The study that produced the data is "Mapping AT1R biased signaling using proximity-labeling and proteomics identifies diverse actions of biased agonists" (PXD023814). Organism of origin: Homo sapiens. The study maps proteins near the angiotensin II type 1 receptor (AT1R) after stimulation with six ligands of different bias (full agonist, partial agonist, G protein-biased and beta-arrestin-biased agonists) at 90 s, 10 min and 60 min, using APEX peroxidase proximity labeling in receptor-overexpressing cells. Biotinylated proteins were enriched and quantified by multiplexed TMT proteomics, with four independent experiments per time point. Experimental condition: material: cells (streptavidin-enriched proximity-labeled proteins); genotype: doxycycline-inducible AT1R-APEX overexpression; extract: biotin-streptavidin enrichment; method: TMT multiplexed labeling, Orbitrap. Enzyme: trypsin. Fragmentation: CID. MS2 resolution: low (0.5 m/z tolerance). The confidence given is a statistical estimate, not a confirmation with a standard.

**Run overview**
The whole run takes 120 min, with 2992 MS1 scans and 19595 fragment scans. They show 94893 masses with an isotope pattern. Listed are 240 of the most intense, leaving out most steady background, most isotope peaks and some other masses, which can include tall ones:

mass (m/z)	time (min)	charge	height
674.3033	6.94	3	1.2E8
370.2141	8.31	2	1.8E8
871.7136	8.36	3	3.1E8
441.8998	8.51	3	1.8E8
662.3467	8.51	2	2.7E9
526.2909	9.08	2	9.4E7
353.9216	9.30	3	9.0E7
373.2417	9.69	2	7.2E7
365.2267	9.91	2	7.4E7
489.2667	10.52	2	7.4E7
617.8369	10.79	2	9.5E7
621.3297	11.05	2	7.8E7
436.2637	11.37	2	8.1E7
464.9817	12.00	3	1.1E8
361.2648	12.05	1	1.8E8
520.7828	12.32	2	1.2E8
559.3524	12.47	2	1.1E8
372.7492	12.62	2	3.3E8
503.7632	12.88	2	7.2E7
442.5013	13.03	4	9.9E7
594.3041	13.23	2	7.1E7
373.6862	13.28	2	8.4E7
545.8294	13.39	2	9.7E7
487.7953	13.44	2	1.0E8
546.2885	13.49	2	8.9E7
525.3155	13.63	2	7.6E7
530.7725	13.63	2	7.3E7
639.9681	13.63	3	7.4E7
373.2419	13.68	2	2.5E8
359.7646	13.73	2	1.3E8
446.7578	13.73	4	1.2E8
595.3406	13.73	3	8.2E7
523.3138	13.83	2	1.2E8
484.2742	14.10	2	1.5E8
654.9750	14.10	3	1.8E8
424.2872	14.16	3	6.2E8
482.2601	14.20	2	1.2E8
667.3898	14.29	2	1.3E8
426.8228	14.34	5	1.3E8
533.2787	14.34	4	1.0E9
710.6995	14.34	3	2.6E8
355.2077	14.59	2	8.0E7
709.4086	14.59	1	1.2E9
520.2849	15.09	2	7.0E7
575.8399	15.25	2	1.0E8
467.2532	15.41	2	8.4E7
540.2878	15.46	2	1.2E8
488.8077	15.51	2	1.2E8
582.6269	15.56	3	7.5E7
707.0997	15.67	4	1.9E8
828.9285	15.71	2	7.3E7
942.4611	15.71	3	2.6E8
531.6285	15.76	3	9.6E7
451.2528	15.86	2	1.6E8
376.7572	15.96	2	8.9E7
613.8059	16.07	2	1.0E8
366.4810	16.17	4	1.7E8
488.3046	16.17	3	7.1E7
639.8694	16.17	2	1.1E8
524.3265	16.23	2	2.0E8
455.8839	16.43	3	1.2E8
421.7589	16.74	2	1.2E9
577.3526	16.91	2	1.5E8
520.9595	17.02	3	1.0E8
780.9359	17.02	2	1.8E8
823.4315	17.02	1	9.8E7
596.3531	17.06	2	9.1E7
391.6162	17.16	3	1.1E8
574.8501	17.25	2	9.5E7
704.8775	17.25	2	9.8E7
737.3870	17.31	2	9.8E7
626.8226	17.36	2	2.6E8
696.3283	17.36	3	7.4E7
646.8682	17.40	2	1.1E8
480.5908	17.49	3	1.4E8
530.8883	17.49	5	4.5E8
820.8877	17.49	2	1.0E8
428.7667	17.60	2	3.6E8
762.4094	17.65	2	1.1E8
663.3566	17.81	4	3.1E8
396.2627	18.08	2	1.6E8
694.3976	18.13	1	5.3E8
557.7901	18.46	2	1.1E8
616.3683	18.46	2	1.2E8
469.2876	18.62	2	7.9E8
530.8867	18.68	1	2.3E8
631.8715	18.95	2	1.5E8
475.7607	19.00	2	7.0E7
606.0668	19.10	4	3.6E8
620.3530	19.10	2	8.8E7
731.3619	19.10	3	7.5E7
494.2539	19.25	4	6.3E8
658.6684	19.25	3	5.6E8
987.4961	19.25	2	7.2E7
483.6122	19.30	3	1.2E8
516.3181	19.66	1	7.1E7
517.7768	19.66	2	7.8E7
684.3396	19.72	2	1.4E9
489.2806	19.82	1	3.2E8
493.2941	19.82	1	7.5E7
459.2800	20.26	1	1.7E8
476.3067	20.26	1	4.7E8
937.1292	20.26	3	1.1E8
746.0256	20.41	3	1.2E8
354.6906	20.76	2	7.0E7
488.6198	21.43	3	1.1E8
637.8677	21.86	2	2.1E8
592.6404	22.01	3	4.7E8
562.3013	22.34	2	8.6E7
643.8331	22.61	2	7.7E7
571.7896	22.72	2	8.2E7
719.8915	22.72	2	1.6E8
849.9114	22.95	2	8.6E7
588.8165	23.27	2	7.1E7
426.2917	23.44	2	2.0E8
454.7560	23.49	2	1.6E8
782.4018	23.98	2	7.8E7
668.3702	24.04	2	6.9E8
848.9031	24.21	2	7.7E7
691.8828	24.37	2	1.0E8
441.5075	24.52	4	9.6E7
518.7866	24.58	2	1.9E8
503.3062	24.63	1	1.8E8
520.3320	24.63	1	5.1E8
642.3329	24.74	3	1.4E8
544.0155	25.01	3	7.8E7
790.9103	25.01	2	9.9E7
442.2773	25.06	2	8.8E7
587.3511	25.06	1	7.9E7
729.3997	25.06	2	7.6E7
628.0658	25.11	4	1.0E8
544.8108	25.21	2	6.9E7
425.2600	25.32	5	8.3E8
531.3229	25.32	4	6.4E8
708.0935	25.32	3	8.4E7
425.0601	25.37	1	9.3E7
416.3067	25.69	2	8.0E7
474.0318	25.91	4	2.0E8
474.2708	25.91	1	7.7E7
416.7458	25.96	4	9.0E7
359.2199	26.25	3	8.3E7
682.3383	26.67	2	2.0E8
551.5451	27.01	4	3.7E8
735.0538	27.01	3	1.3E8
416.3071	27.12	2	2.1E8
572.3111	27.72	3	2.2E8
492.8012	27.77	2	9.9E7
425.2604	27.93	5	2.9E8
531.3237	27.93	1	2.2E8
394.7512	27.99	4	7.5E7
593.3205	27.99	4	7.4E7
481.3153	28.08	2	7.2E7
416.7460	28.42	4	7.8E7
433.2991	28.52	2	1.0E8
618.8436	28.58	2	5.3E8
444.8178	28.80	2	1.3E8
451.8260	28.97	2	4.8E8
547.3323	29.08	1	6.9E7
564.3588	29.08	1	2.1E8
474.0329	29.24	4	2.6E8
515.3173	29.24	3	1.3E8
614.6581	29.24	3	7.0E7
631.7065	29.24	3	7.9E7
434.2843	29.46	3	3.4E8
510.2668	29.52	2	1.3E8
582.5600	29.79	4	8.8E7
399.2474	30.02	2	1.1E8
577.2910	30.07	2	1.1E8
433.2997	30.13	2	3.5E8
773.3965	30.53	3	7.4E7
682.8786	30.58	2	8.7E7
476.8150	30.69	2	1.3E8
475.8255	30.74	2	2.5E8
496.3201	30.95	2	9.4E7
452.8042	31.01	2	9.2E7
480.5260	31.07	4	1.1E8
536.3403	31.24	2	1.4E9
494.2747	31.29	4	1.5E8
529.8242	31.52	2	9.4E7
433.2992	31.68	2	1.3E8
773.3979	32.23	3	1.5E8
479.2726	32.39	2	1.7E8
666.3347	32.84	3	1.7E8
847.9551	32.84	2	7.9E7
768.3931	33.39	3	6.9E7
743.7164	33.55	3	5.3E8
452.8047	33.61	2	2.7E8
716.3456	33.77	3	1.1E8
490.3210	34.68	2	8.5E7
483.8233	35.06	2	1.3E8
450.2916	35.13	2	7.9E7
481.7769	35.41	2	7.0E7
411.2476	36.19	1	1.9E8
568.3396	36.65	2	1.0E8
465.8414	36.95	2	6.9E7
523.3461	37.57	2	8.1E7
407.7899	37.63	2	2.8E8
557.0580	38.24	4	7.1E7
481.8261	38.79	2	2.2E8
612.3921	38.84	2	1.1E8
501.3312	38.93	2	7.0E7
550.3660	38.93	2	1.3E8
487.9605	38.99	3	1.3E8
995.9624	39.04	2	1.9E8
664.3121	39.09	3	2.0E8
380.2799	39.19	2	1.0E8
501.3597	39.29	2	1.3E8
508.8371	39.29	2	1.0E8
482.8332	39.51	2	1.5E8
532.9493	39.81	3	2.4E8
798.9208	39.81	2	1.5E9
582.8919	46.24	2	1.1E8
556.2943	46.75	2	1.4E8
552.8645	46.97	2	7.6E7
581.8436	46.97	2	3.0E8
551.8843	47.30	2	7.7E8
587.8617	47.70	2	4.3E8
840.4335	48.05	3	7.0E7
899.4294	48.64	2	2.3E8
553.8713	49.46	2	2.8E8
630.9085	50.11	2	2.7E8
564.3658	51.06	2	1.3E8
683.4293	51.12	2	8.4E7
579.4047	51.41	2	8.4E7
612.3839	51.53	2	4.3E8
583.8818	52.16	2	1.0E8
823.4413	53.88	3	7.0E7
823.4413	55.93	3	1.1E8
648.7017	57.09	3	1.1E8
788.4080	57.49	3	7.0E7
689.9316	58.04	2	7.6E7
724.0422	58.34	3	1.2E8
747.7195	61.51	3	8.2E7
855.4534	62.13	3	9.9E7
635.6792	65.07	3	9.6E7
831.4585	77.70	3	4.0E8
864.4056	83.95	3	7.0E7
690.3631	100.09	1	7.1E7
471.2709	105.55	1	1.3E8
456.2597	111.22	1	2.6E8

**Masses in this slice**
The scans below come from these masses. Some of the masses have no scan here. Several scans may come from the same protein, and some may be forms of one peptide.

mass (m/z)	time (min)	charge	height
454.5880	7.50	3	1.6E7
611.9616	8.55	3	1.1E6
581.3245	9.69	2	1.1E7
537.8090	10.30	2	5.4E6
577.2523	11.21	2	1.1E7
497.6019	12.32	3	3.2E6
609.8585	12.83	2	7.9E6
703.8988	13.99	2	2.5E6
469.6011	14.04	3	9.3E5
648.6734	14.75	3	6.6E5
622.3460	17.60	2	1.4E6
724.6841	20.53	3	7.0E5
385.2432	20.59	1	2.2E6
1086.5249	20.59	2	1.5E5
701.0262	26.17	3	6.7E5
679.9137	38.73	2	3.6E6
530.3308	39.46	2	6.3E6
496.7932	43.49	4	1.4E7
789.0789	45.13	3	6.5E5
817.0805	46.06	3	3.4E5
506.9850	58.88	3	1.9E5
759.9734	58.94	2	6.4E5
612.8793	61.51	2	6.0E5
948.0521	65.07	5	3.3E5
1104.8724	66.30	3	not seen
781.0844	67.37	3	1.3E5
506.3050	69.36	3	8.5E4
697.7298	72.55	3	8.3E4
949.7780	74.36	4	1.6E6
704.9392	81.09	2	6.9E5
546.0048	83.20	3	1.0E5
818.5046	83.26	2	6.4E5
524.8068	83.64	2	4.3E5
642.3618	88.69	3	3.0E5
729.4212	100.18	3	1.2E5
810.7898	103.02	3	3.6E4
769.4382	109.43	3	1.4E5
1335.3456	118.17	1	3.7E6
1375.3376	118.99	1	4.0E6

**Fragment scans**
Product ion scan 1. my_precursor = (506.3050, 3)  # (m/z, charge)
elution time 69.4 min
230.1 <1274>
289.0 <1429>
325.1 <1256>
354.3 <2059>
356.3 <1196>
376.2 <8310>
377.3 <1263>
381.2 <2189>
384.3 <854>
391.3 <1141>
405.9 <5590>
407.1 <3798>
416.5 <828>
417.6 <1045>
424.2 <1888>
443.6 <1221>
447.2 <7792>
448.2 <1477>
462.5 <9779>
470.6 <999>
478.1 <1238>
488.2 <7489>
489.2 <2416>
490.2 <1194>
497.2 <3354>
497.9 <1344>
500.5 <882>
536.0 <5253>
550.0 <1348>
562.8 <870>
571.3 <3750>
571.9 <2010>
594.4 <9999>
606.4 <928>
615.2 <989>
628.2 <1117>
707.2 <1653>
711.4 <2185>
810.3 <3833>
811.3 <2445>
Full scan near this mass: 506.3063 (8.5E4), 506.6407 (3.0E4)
Assignment: (tmt)-SIAPIVIFASNR
Assignment confidence: almost certain, 99%
Other possibilities: nothing close
Assignments: 289.0: y2; 354.3: y6²⁺; 376.2: y3; 377.3: y3 13C; 405.9: b6²⁺; 447.2: y4; 448.2: y4 13C; 462.5: b7²⁺; 536.0: b8²⁺; 571.3: b9²⁺; 594.4: y5; 615.2: b10²⁺; 707.2: y6; 711.4: b5; 810.3: b6; 811.3: b6 13C

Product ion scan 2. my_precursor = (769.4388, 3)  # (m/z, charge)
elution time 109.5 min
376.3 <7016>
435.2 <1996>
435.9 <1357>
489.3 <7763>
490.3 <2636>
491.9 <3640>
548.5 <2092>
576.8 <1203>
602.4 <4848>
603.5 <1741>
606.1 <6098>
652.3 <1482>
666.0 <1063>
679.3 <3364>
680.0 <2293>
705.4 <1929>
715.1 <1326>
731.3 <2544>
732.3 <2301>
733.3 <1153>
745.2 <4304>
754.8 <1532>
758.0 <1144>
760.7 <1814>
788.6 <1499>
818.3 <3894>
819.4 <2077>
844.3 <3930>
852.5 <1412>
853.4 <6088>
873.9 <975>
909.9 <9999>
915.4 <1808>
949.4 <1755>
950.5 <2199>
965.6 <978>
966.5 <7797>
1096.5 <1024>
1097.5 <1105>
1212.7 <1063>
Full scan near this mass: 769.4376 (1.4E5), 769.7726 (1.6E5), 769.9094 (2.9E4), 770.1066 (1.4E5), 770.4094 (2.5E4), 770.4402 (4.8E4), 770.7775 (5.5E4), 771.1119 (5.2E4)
Assignment: (tmt)-NAFGLHLIDFMSEILK(tmt)
Assignment confidence: almost certain, 99%
Other possibilities: nothing close
Assignments: 376.3: y1; 435.2: b6²⁺; 489.3: y2; 490.3: y2 13C; 491.9: b7²⁺; 548.5: b8²⁺; 602.4: y3; 603.5: y3 13C; 606.1: y8²⁺ or b9²⁺; 679.3: b10²⁺; 731.3: y4; 745.2: b11²⁺; 788.6: b12²⁺; 818.3: y5; 819.4: y5 13C; 844.3: y12²⁺; 853.4: b13²⁺; 909.9: b14²⁺; 949.4: y6; 1096.5: y7

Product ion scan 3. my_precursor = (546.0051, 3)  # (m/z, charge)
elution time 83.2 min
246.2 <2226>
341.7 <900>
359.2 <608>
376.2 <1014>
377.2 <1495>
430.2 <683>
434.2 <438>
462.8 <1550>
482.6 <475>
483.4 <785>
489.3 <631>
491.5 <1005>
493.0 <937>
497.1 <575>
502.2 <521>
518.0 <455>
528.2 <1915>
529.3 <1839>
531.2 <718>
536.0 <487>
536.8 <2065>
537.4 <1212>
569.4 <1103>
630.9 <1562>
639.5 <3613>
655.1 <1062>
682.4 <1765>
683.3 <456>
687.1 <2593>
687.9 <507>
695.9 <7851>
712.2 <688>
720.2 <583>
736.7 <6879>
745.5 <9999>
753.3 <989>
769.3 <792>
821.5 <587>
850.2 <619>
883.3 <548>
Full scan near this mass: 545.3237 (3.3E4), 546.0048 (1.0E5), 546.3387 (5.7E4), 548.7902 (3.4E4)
Assignment: (tmt)-LIILANGGPQALVQ
Assignment confidence: highly likely, 90%
Other possibilities: nothing close
Assignments: 246.2: y2; 341.7: b4²⁺; 359.2: y3; 377.2: b5²⁺; 430.2: y4; 462.8: b7²⁺; 491.5: b8²⁺; 569.4: b3; 639.5: b11²⁺; 655.1: y6; 682.4: b4; 683.3: b4 13C; 687.1: b12-H2O²⁺; 695.9: b12²⁺; 712.2: y7; 736.7: b13-H2O²⁺; 745.5: b13²⁺; 753.3: b5; 769.3: y8; 883.3: y9

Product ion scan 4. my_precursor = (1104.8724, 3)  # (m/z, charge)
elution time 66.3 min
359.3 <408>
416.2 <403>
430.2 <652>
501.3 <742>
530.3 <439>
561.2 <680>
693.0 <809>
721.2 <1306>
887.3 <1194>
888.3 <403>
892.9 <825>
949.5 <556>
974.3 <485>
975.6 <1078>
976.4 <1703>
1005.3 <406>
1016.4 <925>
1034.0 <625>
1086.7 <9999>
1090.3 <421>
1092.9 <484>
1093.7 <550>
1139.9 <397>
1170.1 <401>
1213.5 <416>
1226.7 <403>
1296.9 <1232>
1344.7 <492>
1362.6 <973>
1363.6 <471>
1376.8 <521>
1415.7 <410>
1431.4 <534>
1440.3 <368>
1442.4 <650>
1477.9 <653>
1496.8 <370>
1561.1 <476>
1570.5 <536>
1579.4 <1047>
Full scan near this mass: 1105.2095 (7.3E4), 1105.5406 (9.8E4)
Assignment: none found

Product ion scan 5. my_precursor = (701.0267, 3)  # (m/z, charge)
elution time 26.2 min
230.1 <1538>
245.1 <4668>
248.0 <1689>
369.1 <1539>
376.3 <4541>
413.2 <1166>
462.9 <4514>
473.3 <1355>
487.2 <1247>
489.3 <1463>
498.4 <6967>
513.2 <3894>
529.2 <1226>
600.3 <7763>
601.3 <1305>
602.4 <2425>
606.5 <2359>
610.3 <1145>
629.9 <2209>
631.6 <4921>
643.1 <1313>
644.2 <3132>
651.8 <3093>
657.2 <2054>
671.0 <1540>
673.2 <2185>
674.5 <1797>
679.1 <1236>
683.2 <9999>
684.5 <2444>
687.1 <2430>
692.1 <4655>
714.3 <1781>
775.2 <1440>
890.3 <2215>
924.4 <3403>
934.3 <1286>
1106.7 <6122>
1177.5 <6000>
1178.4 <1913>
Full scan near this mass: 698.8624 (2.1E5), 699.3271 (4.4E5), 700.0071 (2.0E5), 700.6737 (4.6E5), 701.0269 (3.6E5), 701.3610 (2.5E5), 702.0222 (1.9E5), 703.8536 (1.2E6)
Assignment: (tmt)-AEVDMDTDAPQVSHK(tmt)
Assignment confidence: almost certain, 99%
Other possibilities: nothing close
Assignments: 376.3: y1; 413.2: b2-NH3; 462.9: y6²⁺; 489.3: y7-H2O²⁺; 498.4: y7²⁺; 513.2: y2; 529.2: b3; 600.3: y3; 601.3: y3 13C; 606.5: y9²⁺; 644.2: b4; 775.2: b5; 890.3: b6; 924.4: y6; 1177.5: b9; 1178.4: b9 13C

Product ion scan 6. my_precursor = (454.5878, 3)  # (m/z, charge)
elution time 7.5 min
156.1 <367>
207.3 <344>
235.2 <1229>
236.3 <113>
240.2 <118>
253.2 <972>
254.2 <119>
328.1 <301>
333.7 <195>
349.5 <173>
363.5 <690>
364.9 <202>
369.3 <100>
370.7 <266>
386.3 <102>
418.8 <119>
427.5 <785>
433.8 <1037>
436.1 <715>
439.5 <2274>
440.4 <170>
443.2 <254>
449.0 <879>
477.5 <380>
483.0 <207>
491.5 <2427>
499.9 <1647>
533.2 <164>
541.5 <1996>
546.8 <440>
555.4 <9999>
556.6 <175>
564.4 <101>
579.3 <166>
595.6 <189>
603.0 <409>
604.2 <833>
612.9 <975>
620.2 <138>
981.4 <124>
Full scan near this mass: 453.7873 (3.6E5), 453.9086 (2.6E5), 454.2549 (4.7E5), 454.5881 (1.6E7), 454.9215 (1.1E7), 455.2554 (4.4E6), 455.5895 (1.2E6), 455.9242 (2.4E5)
Assignment: (tmt)-RPLEQQQPH
Assignment confidence: almost certain, 99%
Other possibilities: nothing close
Assignments: 156.1: y1; 235.2: y2-H2O; 253.2: y2; 363.5: b4²⁺; 427.5: b5²⁺; 449.0: p-H2O³⁺; 491.5: b6²⁺; 555.4: b7²⁺; 604.2: b8²⁺

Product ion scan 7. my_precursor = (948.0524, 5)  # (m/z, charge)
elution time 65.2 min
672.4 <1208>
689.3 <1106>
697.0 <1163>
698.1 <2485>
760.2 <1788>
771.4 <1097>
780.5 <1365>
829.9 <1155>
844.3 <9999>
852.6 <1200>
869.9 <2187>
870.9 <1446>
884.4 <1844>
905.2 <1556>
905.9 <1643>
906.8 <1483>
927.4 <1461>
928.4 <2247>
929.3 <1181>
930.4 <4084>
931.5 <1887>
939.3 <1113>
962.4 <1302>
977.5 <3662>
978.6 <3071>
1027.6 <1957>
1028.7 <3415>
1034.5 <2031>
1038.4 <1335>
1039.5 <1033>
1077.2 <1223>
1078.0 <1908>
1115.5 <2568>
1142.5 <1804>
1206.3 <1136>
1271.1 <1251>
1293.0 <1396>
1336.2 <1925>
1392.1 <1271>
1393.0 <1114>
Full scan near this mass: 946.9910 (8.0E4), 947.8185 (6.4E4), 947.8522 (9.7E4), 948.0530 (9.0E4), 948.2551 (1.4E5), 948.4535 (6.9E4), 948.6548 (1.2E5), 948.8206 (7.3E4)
Assignment: (tmt)-ADSQEPSHFDSQQPAVLEEEEVMIAHAHPQEVYNEYVPR as its M+1 isotope
Assignment confidence: highly likely, 85%
Other possibilities: nothing close
Assignments: 672.4: b10²⁺; 844.3: b13²⁺; 927.4: b7-NH3; 928.4: y23³⁺ or b15²⁺; 977.5: b16²⁺; 1027.6: y17²⁺; 1077.2: y18²⁺; 1206.3: y20²⁺; 1392.1: y23²⁺

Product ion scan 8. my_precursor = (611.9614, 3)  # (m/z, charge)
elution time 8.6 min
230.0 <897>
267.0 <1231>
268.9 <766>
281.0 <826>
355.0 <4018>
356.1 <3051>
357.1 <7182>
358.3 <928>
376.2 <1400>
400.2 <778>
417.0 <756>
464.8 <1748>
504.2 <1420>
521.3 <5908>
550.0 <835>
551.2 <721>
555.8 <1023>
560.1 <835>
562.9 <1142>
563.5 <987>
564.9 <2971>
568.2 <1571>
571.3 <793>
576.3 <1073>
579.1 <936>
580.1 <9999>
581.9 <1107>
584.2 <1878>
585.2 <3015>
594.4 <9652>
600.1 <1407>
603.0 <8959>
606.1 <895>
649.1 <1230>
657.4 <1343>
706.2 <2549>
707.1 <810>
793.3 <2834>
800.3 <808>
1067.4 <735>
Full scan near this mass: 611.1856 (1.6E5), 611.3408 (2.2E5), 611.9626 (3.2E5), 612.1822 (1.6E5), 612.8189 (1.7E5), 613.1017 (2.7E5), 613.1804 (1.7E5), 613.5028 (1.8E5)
Assignment: (tmt)-QPC(cam)GQQLSGGASDSGR
Assignment confidence: highly likely, 90%
Other possibilities: nothing close
Assignments: 417.0: y4-NH3; 464.8: b6²⁺; 504.2: y5-NH3; 521.3: y5; 555.8: b8-H2O²⁺; 564.9: b8²⁺; 581.9: y12²⁺; 584.2: b9-H2O²⁺; 606.1: p-H2O³⁺; 649.1: y7; 657.4: b11²⁺; 706.2: y8; 707.1: y8 13C; 793.3: y9; 800.3: b5

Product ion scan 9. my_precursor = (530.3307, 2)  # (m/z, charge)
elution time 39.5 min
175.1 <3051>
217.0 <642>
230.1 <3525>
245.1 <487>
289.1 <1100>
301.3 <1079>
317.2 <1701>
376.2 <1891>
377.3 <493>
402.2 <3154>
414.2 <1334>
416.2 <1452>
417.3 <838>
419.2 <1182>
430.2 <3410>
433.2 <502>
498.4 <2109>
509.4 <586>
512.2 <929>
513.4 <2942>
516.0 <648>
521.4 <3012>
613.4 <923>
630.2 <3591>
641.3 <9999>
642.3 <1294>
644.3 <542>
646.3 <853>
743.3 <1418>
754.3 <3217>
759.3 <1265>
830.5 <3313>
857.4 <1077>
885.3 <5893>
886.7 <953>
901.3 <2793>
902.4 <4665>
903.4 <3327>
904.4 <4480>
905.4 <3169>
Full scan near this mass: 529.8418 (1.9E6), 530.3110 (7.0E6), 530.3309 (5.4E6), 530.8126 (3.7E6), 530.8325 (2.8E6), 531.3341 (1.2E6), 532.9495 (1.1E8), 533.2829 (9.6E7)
Assignment: (tmt)-ALVQIMR
Assignment confidence: almost certain, 99%
Other possibilities: nothing close
Assignments: 175.1: y1; 289.1: y2-NH3; 301.3: b1; 414.2: b2; 419.2: y3; 513.4: b3; 521.4: p-H2O²⁺; 613.4: a4; 641.3: b4; 642.3: b4 13C; 646.3: y5; 754.3: b5; 759.3: y6; 885.3: b6

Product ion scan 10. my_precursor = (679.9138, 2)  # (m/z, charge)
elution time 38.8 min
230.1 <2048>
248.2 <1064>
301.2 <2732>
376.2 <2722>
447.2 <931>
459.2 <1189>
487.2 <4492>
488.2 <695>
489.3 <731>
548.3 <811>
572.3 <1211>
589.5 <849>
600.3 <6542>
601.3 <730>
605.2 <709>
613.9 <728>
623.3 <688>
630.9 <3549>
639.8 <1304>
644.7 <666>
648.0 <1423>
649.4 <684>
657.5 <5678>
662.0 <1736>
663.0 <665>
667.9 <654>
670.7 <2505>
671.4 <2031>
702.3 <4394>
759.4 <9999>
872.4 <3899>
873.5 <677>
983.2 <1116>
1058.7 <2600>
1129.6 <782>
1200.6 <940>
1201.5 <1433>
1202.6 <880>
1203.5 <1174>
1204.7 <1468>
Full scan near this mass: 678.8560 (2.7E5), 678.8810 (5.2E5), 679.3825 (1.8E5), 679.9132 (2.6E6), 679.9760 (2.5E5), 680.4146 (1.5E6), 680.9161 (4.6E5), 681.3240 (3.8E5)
Assignment: (tmt)-AWLGPGTAK(tmt)
Assignment confidence: almost certain, 99%
Other possibilities: nothing close
Assignments: 301.2: b1; 376.2: y1; 447.2: y2; 459.2: a2; 487.2: b2; 488.2: b2 13C; 548.3: y3; 572.3: a3; 600.3: b3; 601.3: b3 13C; 605.2: y4; 657.5: b4; 670.7: p-H2O²⁺; 702.3: y5; 759.4: y6; 872.4: y7; 873.5: y7 13C; 1058.7: y8

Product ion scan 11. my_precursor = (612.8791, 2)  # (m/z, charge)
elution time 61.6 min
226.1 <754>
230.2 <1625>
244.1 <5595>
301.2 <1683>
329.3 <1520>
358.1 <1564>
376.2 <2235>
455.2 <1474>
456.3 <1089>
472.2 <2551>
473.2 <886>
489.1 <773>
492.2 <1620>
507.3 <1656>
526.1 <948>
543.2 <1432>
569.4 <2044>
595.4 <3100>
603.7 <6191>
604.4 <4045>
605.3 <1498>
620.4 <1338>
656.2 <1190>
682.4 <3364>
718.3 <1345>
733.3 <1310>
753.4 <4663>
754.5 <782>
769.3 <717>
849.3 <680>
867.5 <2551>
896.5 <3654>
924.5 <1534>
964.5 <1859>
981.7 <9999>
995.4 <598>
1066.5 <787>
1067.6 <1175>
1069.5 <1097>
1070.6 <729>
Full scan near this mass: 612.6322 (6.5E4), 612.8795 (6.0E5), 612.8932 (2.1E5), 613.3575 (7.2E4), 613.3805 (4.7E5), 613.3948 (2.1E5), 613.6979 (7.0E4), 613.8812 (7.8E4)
Compared with scan 3, this peptide measures about 411.25 Da lighter. The peaks in common include that scan's b3, b4 and b5. Moved by the same mass: scan 3's y6 to 244.1 (y2 here), y7 to 301.2 (y3 here), y8 to 358.1 (y4 here), y9 to 472.2 (y5 here).
Assignment: (tmt)-LIILANGGPQ
Assignment confidence: almost certain, 99%
Other possibilities: nothing close
Assignments: 226.1: y2-H2O; 244.1: y2; 301.2: y3; 358.1: y4; 455.2: y5-NH3; 456.3: b2; 472.2: y5; 473.2: y5 13C; 526.1: y6-NH3; 543.2: y6; 569.4: b3; 603.7: p-H2O²⁺; 656.2: y7; 682.4: b4; 753.4: b5; 754.5: b5 13C; 769.3: y8; 867.5: b6; 924.5: b7; 964.5: b8-NH3; 981.7: b8

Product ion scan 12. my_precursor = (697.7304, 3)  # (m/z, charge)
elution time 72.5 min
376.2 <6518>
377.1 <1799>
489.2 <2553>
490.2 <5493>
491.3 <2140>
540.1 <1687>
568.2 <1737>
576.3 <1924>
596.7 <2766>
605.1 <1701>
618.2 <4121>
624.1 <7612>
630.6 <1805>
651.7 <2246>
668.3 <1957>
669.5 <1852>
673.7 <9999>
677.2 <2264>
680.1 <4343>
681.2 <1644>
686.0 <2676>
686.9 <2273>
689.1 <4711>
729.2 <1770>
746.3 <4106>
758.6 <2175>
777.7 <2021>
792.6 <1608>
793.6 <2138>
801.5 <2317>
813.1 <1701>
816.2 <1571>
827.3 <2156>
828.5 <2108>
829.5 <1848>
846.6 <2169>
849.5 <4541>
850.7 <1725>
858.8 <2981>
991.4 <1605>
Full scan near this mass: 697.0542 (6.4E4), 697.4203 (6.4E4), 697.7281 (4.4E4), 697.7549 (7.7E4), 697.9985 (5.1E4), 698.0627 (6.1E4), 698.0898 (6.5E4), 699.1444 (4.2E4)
Assignment: (tmt)-LLNWAYQQVQQNK(tmt)
Assignment confidence: almost certain, 99%
Other possibilities: nothing close
Assignments: 376.2: y1; 377.1: y1 13C; 490.2: y2; 491.3: y2 13C; 618.2: y3; 624.1: b8²⁺; 668.3: y9²⁺; 673.7: b9²⁺; 746.3: y4; 801.5: b11²⁺; 827.3: b5 or y5-H2O; 849.5: b12-H2O²⁺

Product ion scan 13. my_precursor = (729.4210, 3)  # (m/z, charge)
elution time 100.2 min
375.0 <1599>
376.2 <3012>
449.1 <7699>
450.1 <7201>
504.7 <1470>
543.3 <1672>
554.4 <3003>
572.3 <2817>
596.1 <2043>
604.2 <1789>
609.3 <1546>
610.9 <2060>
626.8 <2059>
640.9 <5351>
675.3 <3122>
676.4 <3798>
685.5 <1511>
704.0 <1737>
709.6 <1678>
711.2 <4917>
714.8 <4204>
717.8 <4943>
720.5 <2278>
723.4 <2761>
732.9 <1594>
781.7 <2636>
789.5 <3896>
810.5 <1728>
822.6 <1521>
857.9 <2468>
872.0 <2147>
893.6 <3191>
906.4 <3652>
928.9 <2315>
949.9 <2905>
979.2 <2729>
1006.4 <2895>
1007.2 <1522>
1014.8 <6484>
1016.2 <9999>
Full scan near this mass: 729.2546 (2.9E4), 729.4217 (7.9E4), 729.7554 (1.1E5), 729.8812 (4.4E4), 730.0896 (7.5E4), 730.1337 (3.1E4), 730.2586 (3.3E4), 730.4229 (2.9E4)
Assignment: (tmt)-TLVTQNSGVEALIHAILR with a sodium ion in place of a proton (+21.982 Da); the site is not settled
Assignment confidence: highly likely, 90%
Other possibilities: nothing close
Assignments: 543.3: b3; 609.3: y5; 640.9: b10²⁺; 676.4: b11²⁺; 732.9: b12²⁺; 789.5: b13²⁺; 822.6: y15²⁺; 857.9: b14²⁺; 872.0: y16²⁺; 893.6: b15²⁺; 906.4: y8; 928.9: y17²⁺; 949.9: b16²⁺; 1006.4: b17²⁺

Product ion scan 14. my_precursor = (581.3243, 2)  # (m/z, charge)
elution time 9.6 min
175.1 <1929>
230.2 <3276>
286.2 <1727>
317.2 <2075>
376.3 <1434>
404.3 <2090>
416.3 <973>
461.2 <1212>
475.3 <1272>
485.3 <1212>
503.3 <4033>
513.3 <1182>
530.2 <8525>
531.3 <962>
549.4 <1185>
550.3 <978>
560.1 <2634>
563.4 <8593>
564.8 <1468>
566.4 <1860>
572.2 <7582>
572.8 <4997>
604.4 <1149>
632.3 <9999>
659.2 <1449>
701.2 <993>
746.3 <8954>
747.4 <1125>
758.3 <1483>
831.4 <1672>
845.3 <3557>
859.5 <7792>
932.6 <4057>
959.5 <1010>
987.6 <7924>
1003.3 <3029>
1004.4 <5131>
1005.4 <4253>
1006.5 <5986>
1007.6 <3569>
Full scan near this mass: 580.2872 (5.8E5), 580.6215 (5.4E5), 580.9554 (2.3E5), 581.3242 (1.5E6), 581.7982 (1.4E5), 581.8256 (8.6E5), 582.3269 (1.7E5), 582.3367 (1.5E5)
Assignment: (tmt)-SSVENIQR
Assignment confidence: almost certain, 99%
Other possibilities: nothing close
Assignments: 175.1: y1; 286.2: y2-NH3; 317.2: b1; 376.3: a2; 404.3: b2; 416.3: y3; 475.3: a3; 485.3: b3-H2O; 503.3: b3; 513.3: y4-NH3; 530.2: y4; 531.3: y4 13C; 572.2: p-H2O²⁺; 632.3: b4; 659.2: y5; 746.3: b5; 747.4: b5 13C; 758.3: y6; 845.3: y7; 859.5: b6; 959.5: a7; 987.6: b7

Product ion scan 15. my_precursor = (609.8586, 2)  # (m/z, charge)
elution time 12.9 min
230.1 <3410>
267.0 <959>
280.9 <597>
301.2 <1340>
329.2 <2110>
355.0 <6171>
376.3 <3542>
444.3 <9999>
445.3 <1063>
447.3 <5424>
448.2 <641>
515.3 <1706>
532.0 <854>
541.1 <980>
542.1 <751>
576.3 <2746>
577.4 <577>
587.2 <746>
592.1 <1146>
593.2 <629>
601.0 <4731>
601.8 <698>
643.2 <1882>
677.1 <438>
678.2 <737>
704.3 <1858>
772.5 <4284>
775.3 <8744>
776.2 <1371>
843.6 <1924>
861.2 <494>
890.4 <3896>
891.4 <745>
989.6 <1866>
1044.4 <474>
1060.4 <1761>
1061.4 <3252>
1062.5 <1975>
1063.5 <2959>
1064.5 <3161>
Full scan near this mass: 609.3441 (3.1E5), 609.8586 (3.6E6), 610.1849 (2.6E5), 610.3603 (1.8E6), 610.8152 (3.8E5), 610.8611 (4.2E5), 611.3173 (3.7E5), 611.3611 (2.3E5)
Assignment: (tmt)-VDAQEAK(tmt)
Assignment confidence: almost certain, 99%
Other possibilities: nothing close
Assignments: 301.2: a1; 329.2: b1; 376.3: y1; 444.3: b2; 445.3: b2 13C; 447.3: y2; 448.2: y2 13C; 515.3: b3; 576.3: y3; 577.4: y3 13C; 601.0: p-H2O²⁺; 643.2: b4; 704.3: y4; 772.5: b5; 775.3: y5; 776.2: y5 13C; 843.6: b6; 890.4: y6; 891.4: y6 13C

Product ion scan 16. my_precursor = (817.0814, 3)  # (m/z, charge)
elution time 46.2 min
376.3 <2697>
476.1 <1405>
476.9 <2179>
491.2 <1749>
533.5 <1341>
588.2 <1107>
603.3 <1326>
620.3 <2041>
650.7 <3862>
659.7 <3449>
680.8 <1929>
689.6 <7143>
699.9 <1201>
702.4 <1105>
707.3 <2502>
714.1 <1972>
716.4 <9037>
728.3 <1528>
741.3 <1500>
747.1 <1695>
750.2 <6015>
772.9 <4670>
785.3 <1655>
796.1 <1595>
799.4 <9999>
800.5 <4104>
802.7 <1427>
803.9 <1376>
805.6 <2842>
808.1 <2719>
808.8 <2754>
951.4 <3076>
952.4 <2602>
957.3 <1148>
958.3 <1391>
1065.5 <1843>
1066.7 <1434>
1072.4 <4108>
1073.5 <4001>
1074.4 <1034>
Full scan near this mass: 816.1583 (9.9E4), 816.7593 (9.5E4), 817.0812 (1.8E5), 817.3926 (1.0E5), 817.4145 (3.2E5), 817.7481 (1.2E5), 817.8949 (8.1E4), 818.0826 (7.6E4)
Assignment: (tmt)-SIGGGIDQDPSQNPFSEDK(tmt)
Assignment confidence: almost certain, 99%
Other possibilities: nothing close
Assignments: 376.3: y1; 491.2: y2; 620.3: y3; 689.6: y10²⁺; 707.3: y4; 747.1: y11²⁺; 750.2: b13²⁺; 951.4: y6; 957.3: b8; 1065.5: y7; 1066.7: y7 13C; 1072.4: b9

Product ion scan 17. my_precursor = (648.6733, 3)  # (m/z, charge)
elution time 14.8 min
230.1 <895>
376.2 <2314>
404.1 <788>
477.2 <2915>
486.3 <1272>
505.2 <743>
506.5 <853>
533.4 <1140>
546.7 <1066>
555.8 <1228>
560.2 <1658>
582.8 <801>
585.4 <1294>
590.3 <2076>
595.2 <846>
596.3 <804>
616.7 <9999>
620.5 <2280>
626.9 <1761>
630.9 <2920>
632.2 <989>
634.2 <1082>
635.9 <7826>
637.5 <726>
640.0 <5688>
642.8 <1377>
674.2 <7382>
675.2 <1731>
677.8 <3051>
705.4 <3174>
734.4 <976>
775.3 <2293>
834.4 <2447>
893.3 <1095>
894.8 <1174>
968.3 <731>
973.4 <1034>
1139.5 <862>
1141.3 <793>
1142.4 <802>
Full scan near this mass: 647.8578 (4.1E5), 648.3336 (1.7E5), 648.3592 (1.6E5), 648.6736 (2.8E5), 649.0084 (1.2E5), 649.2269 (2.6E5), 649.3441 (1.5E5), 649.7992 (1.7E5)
Assignment: (tmt)-ASNGDTPTHEDLTK(tmt)
Assignment confidence: almost certain, 99%
Other possibilities: nothing close
Assignments: 376.2: y1; 477.2: y2; 486.3: y6²⁺; 546.7: b9-H2O²⁺; 555.8: b9²⁺; 585.4: y8²⁺; 590.3: y3; 620.5: b10²⁺; 626.9: y9-H2O²⁺; 635.9: y9²⁺; 642.8: p-H2O³⁺; 674.2: b5; 675.2: b5 13C; 677.8: b11²⁺; 705.4: y4; 734.4: b12²⁺; 775.3: b6; 834.4: y5; 973.4: b8

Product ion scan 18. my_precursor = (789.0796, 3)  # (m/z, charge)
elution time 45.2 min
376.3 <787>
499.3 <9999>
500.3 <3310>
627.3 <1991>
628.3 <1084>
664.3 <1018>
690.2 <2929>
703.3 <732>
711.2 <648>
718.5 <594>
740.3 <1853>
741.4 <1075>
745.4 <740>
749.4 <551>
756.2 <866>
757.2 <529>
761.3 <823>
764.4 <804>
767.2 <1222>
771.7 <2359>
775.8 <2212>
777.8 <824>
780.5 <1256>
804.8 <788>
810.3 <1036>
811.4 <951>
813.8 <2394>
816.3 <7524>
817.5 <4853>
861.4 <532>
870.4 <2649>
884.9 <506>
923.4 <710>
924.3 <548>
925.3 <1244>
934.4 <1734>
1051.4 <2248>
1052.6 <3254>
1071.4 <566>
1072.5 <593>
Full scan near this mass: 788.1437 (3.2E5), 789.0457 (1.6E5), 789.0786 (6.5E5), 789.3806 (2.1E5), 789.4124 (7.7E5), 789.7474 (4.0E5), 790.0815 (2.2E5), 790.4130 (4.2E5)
Assignment: (tmt)-EESQLPGTGGPEDVLQPVQR
Assignment confidence: highly likely, 90%
Other possibilities: nothing close
Assignments: 499.3: y4; 500.3: y4 13C; 627.3: y5; 628.3: y5 13C; 703.3: b4; 740.3: y6; 741.4: y6 13C; 775.8: y15²⁺; 813.8: b14²⁺; 816.3: b5; 817.5: b5 13C; 870.4: b15²⁺; 934.4: b16²⁺; 1071.4: b8

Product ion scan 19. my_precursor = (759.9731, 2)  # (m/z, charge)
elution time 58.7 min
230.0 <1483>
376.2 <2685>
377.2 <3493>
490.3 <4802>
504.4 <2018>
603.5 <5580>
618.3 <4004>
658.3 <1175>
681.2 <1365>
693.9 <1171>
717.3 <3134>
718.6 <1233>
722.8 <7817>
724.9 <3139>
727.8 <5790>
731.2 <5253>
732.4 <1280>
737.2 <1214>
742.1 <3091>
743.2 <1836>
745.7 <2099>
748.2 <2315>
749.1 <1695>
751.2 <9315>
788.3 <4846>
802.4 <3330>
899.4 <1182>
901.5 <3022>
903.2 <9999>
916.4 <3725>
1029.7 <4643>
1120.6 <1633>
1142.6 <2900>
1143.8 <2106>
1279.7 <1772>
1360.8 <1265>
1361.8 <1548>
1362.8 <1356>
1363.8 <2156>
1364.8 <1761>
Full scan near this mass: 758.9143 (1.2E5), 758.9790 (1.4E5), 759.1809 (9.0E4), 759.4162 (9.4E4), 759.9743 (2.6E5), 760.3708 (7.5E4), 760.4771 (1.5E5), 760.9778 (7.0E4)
Assignment: (tmt)-FLLQAVNQK(tmt)
Assignment confidence: almost certain, 99%
Other possibilities: nothing close
Assignments: 376.2: y1; 377.2: b1; 490.3: b2; 504.4: y2; 603.5: b3; 618.3: y3; 717.3: y4; 731.2: b4; 751.2: p-H2O²⁺; 788.3: y5; 802.4: b5; 899.4: y6-NH3; 901.5: b6; 916.4: y6; 1029.7: y7; 1142.6: y8

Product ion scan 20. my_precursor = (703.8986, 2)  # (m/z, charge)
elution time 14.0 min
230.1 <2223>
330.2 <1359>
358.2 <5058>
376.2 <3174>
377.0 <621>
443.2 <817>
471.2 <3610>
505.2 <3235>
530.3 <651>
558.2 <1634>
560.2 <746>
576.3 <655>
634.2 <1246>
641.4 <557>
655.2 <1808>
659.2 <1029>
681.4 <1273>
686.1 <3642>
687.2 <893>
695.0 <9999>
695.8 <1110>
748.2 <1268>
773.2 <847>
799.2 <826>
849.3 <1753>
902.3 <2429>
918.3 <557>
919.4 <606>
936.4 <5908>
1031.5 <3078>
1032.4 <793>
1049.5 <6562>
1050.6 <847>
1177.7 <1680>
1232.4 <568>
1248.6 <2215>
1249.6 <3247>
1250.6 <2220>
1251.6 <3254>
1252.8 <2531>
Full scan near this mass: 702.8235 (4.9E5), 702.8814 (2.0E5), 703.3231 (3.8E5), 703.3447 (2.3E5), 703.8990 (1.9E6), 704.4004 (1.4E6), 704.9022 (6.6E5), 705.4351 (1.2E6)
Assignment: (tmt)-QLSTNEEK(tmt)
Assignment confidence: almost certain, 99%
Other possibilities: nothing close
Assignments: 330.2: a1; 358.2: b1 or y1-H2O; 376.2: y1; 377.0: y1 13C; 443.2: a2; 471.2: b2; 505.2: y2; 530.3: a3; 558.2: b3; 634.2: y3; 641.4: b4-H2O; 659.2: b4; 695.0: p-H2O²⁺; 748.2: y4; 773.2: b5; 849.3: y5; 902.3: b6; 918.3: y6-H2O; 919.4: y6-NH3; 936.4: y6; 1031.5: b7; 1049.5: y7; 1050.6: y7 13C

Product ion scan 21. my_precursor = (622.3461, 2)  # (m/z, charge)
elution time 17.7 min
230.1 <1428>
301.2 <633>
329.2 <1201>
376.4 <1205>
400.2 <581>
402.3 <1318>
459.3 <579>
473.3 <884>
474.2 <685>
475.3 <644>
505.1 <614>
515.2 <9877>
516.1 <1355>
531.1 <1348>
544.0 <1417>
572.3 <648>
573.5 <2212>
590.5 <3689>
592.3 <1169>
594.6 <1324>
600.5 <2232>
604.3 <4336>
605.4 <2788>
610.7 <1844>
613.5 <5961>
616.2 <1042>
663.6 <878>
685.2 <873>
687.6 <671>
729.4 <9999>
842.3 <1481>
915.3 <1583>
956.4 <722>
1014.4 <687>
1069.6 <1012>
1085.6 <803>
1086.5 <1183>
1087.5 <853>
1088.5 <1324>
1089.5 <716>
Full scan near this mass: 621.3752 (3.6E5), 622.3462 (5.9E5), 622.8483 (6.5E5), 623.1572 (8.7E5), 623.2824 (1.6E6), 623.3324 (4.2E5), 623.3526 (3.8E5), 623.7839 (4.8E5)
Assignment: (tmt)-VADTPENLR
Assignment confidence: almost certain, 99%
Other possibilities: nothing close
Assignments: 301.2: a1; 329.2: b1; 400.2: b2; 402.3: y3; 515.2: b3; 516.1: b3 13C; 531.1: y4; 613.5: p-H2O²⁺; 616.2: b4; 729.4: y6; 842.3: b6; 915.3: y8; 956.4: b7; 1069.6: b8

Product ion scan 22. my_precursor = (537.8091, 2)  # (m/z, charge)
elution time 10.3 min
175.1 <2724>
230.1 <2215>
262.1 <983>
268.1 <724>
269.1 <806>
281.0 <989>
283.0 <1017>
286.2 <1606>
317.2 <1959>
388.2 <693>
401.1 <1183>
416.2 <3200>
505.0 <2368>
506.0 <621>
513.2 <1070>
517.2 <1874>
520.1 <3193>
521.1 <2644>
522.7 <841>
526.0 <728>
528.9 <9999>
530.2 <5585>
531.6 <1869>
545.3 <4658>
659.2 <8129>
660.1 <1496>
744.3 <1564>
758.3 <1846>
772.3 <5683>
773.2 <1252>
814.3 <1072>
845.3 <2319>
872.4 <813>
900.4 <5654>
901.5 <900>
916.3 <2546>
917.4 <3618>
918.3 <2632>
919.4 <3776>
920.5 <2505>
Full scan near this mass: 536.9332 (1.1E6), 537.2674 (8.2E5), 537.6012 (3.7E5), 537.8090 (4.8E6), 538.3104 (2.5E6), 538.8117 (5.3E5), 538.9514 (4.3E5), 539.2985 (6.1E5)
Against scan 14, the neutral mass is about 87.03 Da lighter. Recurring here: scan 14's b1, y1, y4, y5 and y6. Moved by the same mass: scan 14's b4 to 545.3 (b3 here), b6 to 772.3 (b5 here), b7 to 900.4 (b6 here).
Assignment: (tmt)-SVENIQR
Assignment confidence: almost certain, 99%
Other possibilities: nothing close
Assignments: 175.1: y1; 286.2: y2-NH3; 317.2: b1; 388.2: a2; 416.2: y3 or b2; 513.2: y4-NH3; 517.2: a3; 528.9: p-H2O²⁺; 530.2: y4; 545.3: b3; 659.2: y5; 660.1: y5 13C; 758.3: y6; 772.3: b5; 773.2: b5 13C; 872.4: a6; 900.4: b6; 901.5: b6 13C

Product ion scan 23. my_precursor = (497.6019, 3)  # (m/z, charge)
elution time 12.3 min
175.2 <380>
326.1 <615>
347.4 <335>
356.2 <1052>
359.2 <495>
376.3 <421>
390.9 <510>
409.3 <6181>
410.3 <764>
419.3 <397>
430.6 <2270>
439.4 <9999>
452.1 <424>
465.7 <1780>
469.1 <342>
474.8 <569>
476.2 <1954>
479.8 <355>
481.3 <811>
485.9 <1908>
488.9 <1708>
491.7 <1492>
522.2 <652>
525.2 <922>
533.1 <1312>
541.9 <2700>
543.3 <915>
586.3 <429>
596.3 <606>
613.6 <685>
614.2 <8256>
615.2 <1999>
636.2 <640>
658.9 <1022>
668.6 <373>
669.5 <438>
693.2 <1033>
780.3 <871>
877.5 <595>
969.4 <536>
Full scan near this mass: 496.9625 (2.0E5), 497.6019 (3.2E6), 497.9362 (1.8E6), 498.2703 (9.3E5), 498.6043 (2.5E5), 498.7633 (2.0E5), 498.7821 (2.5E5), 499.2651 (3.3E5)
Assignment: (tmt)-EPSAPSGNLPHR
Assignment confidence: almost certain, 99%
Other possibilities: nothing close
Assignments: 175.2: y1; 347.4: y6²⁺; 356.2: b5²⁺; 359.2: b1; 409.3: y3; 410.3: y3 13C; 419.3: b7-H2O²⁺; 430.6: y8-NH3²⁺ or y8-H2O²⁺; 439.4: y8²⁺; 465.7: y9-H2O²⁺; 474.8: y9²⁺; 476.2: b8-H2O²⁺; 491.7: p-H2O³⁺; 522.2: y4; 525.2: b3-H2O; 541.9: b9²⁺; 543.3: b3; 586.3: a4; 596.3: b4-H2O; 614.2: b4; 615.2: b4 13C; 636.2: y5; 658.9: b11²⁺; 693.2: y6; 780.3: y7; 877.5: y8; 969.4: b8

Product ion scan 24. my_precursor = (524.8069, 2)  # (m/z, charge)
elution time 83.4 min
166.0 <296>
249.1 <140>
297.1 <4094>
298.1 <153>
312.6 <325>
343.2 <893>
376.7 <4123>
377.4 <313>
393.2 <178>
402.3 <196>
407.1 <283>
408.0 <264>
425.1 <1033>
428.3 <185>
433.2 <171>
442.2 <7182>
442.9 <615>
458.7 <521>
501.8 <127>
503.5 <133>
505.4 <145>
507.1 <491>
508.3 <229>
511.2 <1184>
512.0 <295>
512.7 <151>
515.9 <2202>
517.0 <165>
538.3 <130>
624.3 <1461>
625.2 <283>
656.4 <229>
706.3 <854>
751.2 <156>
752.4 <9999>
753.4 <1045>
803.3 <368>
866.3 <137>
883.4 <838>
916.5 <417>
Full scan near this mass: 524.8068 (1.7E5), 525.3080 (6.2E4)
Assignment: (tmt)-LPALQMF
Assignment confidence: almost certain, 99%
Other possibilities: nothing close
Assignments: 166.0: y1; 297.1: y2; 343.2: b1; 407.1: y3-H2O; 425.1: y3; 511.2: b3; 515.9: p-H2O²⁺; 624.3: b4; 625.2: b4 13C; 706.3: y6; 752.4: b5; 753.4: b5 13C; 883.4: b6

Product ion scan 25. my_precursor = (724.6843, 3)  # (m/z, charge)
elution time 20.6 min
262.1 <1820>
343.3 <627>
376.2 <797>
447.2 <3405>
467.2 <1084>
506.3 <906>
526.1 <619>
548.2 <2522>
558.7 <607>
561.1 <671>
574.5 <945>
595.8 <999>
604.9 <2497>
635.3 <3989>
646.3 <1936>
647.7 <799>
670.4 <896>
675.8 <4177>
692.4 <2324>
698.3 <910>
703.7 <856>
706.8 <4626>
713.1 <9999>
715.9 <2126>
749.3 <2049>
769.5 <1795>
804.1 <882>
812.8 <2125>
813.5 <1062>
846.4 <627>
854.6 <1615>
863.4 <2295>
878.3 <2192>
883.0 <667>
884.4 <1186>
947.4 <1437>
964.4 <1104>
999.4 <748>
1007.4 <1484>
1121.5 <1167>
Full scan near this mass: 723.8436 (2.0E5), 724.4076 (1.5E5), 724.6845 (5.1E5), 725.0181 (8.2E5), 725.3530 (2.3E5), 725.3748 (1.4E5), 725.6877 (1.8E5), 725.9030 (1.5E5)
Assignment: (tmt)-VYSLGEENSTNNSTGQSR
Assignment confidence: almost certain, 99%
Other possibilities: nothing close
Assignments: 262.1: y2; 447.2: y4; 526.1: y10²⁺; 548.2: y5; 595.8: b9-H2O²⁺; 604.9: b9²⁺; 635.3: y6; 646.3: b10-H2O²⁺; 647.7: y12²⁺; 692.4: b4; 749.3: y7 or b5; 769.5: b12²⁺; 804.1: b13-H2O²⁺; 812.8: b13²⁺; 846.4: y8-NH3; 854.6: b14-H2O²⁺; 863.4: y8; 878.3: b6; 883.0: b15-H2O²⁺; 964.4: y9; 999.4: b17²⁺; 1007.4: b7; 1121.5: b8

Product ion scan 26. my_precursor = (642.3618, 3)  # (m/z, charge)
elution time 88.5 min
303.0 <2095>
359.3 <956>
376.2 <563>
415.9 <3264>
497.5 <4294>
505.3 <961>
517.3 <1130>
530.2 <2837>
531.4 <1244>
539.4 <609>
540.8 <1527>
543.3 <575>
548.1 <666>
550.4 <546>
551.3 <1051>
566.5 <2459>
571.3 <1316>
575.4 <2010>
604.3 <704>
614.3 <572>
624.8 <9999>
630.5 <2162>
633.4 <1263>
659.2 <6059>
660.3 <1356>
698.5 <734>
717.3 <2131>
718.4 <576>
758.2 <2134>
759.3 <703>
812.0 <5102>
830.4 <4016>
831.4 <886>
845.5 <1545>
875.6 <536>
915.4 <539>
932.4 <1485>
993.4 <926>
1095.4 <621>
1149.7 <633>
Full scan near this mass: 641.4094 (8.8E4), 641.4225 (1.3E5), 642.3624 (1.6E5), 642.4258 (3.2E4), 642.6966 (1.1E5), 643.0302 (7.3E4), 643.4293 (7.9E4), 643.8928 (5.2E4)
Compared with scan 14, the neutral mass is about 763.43 Da heavier. Recurring here: scan 14's y4, y5 and y6.
Assignment: (tmt)-FVQLLYSSVENIQR
Assignment confidence: almost certain, 99%
Other possibilities: nothing close
Assignments: 303.0: y2; 359.3: b4²⁺; 415.9: b5²⁺ or y3; 497.5: b6²⁺; 530.2: y4; 540.8: b7²⁺; 548.1: y9²⁺; 575.4: b8-H2O²⁺; 604.3: b3; 624.8: b9-H2O²⁺; 659.2: y5; 660.3: y5 13C; 698.5: b10²⁺; 717.3: b4; 718.4: b4 13C; 758.2: y6; 759.3: y6 13C; 812.0: b12²⁺; 830.4: b5; 831.4: b5 13C; 915.4: y8-NH3; 932.4: y8; 993.4: b6; 1095.4: y9

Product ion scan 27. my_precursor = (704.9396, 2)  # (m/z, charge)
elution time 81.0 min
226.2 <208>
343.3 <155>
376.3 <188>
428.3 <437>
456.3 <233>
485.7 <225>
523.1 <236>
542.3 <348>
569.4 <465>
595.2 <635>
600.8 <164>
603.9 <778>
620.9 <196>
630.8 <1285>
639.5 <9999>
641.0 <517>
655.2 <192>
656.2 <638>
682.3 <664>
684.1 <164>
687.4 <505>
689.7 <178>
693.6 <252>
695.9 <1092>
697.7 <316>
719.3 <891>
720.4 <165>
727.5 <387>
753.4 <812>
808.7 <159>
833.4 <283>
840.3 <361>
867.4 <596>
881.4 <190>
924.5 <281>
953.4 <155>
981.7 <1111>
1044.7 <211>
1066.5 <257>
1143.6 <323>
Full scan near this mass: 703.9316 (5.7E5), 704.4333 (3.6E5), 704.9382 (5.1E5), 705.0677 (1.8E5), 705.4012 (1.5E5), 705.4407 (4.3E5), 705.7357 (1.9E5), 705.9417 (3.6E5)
Relative to scan 11, the neutral mass is about 184.12 Da heavier. Shared peaks include that scan's b2, b3, b4, b5, b6, b7 and b8. Shifted by that mass: that scan's y4 to 542.3 (y6 here), y5 to 656.2 (y7 here), y6 to 727.5 (y8 here), y7 to 840.3 (y9 here).
Assignment: (tmt)-LIILANGGPQAL
Assignment confidence: almost certain, 99%
Other possibilities: nothing close
Assignments: 456.3: b2; 542.3: y6; 569.4: b3; 656.2: y7; 682.3: b4; 695.9: p-H2O²⁺; 727.5: y8; 753.4: b5; 840.3: y9; 867.4: b6; 924.5: b7; 981.7: b8; 1066.5: y11

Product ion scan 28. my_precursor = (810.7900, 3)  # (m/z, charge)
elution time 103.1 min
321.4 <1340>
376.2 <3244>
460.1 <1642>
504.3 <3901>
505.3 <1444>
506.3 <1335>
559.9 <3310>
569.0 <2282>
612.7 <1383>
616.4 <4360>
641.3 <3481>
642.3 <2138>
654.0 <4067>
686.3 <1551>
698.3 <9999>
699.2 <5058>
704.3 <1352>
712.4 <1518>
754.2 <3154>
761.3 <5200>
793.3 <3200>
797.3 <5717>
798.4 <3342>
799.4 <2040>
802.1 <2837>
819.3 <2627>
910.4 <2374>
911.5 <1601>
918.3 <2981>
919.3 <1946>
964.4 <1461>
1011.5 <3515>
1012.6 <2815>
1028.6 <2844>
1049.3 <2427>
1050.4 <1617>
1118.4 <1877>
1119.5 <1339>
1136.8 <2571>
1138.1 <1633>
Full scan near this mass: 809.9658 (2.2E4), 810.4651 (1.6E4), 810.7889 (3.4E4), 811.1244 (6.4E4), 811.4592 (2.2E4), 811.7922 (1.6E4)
Assignment: (tmt)-MTIEDVMSLGITLVGHQK(tmt)
Assignment confidence: almost certain, 99%
Other possibilities: nothing close
Assignments: 321.4: y3²⁺; 376.2: y1; 504.3: y2; 505.3: y2 13C; 616.4: b9-H2O²⁺; 641.3: y3; 654.0: b10²⁺; 686.3: b4-H2O; 698.3: y4; 699.2: y4 13C; 704.3: b4; 761.3: b12²⁺; 797.3: y5; 798.4: y5 13C; 819.3: b5; 910.4: y6; 911.5: y6 13C; 918.3: b6; 919.3: b6 13C; 964.4: b16²⁺; 1011.5: y7; 1012.6: y7 13C; 1049.3: b7; 1050.4: b7 13C; 1118.4: b8-H2O; 1119.5: b8-H2O 13C

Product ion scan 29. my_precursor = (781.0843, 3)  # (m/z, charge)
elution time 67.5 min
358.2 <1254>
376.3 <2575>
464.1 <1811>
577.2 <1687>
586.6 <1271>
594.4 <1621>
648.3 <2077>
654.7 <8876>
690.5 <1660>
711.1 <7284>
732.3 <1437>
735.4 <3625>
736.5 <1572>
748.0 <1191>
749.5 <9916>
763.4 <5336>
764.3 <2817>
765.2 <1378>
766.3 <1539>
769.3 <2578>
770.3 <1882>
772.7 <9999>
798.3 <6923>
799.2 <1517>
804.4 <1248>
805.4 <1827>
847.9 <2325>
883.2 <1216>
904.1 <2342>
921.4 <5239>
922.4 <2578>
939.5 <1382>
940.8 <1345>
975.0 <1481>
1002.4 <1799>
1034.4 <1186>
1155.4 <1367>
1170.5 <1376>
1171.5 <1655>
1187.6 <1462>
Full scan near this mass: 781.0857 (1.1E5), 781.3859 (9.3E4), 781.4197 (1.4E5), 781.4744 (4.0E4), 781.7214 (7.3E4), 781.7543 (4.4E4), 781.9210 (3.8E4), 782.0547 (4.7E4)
Assignment: (tmt)-YQEIPFYHIWSGSQK(tmt)
Assignment confidence: almost certain, 99%
Other possibilities: nothing close
Assignments: 358.2: y1-H2O; 376.3: y1; 586.6: y8²⁺; 648.3: y4; 654.7: b8²⁺; 711.1: b9²⁺; 735.4: y5; 736.5: y5 13C; 763.4: b4; 764.3: b4 13C; 804.4: b10²⁺; 847.9: b11²⁺; 921.4: y6; 922.4: y6 13C; 1034.4: y7; 1170.5: b7; 1171.5: y8

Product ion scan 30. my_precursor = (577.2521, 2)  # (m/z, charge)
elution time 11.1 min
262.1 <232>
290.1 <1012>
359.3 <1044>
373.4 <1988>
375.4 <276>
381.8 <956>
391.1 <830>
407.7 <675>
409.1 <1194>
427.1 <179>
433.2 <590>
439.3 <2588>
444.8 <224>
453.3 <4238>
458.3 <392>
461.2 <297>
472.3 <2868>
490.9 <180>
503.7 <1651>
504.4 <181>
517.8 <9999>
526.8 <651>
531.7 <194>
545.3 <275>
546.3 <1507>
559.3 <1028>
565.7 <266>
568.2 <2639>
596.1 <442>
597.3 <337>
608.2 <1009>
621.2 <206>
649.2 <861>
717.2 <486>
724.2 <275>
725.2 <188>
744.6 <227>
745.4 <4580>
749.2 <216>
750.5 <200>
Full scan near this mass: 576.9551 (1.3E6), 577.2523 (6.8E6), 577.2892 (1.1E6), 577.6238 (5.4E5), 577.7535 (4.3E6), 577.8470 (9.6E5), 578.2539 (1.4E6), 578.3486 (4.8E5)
Assignment: (tmt)-AC(cam)FHC(cam)ET
Assignment confidence: almost certain, 98%
Other possibilities: nothing close
Assignments: 373.4: b4²⁺; 391.1: y3-H2O; 409.1: y3; 433.2: a2; 453.3: b5²⁺; 461.2: b2; 517.8: b6²⁺; 546.3: y4; 568.2: p-H2O²⁺; 608.2: b3; 745.4: b4

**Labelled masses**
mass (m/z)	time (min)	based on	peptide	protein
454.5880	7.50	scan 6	(tmt)-RPLEQQQPH	LASP1
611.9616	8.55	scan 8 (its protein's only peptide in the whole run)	(tmt)-QPC(cam)GQQLSGGASDSGR	SHROOM3 (rests on one peptide)
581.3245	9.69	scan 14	(tmt)-SSVENIQR	JUP
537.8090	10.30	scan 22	(tmt)-SVENIQR	JUP
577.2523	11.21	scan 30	(tmt)-AC(cam)FHC(cam)ET	LASP1
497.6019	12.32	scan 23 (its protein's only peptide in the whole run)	(tmt)-EPSAPSGNLPHR	KIAA1549 (rests on one peptide)
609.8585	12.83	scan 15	(tmt)-VDAQEAK(tmt)	AKAP12
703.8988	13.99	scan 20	(tmt)-QLSTNEEK(tmt)	SLC39A6
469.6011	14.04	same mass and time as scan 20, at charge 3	(tmt)-QLSTNEEK(tmt)	SLC39A6
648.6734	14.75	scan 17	(tmt)-ASNGDTPTHEDLTK(tmt)	EPB41
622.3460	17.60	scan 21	(tmt)-VADTPENLR	LASP1 (or a close relative)
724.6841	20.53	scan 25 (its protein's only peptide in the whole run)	(tmt)-VYSLGEENSTNNSTGQSR	VANGL2 (rests on one peptide)
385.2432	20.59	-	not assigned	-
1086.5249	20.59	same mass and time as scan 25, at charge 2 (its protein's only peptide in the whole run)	(tmt)-VYSLGEENSTNNSTGQSR	VANGL2 (rests on one peptide)
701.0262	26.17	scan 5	(tmt)-AEVDMDTDAPQVSHK(tmt)	DYNC1H1
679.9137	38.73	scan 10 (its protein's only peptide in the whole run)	(tmt)-AWLGPGTAK(tmt)	CCDC71 (rests on one peptide)
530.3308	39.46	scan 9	(tmt)-ALVQIMR	JUP
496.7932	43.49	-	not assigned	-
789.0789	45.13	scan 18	(tmt)-EESQLPGTGGPEDVLQPVQR	AKAP12
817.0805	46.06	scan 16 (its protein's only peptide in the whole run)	(tmt)-SIGGGIDQDPSQNPFSEDK(tmt)	TAX1BP3 (rests on one peptide)
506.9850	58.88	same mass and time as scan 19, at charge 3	(tmt)-FLLQAVNQK(tmt)	UPF3B
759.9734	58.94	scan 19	(tmt)-FLLQAVNQK(tmt)	UPF3B
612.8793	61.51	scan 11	(tmt)-LIILANGGPQ	JUP
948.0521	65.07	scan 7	(tmt)-ADSQEPSHFDSQQPAVLEEEEVMIAHAHPQEVYNEYVPR as its M+1 isotope	SLC39A6
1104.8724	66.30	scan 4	not assigned	-
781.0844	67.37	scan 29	(tmt)-YQEIPFYHIWSGSQK(tmt)	UNC5B
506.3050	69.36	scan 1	(tmt)-SIAPIVIFASNR	RUVBL1
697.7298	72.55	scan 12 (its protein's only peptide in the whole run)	(tmt)-LLNWAYQQVQQNK(tmt)	STEAP1 (or a close relative) (rests on one peptide)
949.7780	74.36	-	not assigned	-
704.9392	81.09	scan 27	(tmt)-LIILANGGPQAL	JUP
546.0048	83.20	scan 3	(tmt)-LIILANGGPQALVQ	JUP
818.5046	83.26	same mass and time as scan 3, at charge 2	(tmt)-LIILANGGPQALVQ	JUP
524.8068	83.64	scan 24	(tmt)-LPALQMF	MPP1
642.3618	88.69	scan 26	(tmt)-FVQLLYSSVENIQR	JUP
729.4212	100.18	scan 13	(tmt)-TLVTQNSGVEALIHAILR, carrying a sodium ion in place of a proton (+21.982 Da) at an undetermined site	JUP
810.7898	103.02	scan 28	(tmt)-MTIEDVMSLGITLVGHQK(tmt)	EPHA7
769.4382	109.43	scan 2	(tmt)-NAFGLHLIDFMSEILK(tmt)	NCAPH
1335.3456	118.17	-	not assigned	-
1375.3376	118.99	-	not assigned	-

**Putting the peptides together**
- Scans 3, 9, 11, 13, 14, 22, 26 and 27: 8 peptides of Junction plakoglobin (JUP, P14923). These scans cover residues 304-320, 427-444 and 589-602 of its 745 residues.
- Scans 6, 21 and 30: 3 peptides of LIM and SH3 domain protein 1 (LASP1, Q14847). These scans cover residues 28-34, 65-73 and 154-162 of its 261 residues. 1 of the peptides could also come from a close relative.
- Scans 7 and 20: 2 peptides of Zinc transporter ZIP6 (SLC39A6, Q13433). These scans cover residues 476-483 and 496-534 of its 755 residues.
- Scans 15 and 18: 2 peptides of A-kinase anchor protein 12 (AKAP12, Q02952). These scans cover residues 1052-1071 and 1096-1102 of its 1782 residues.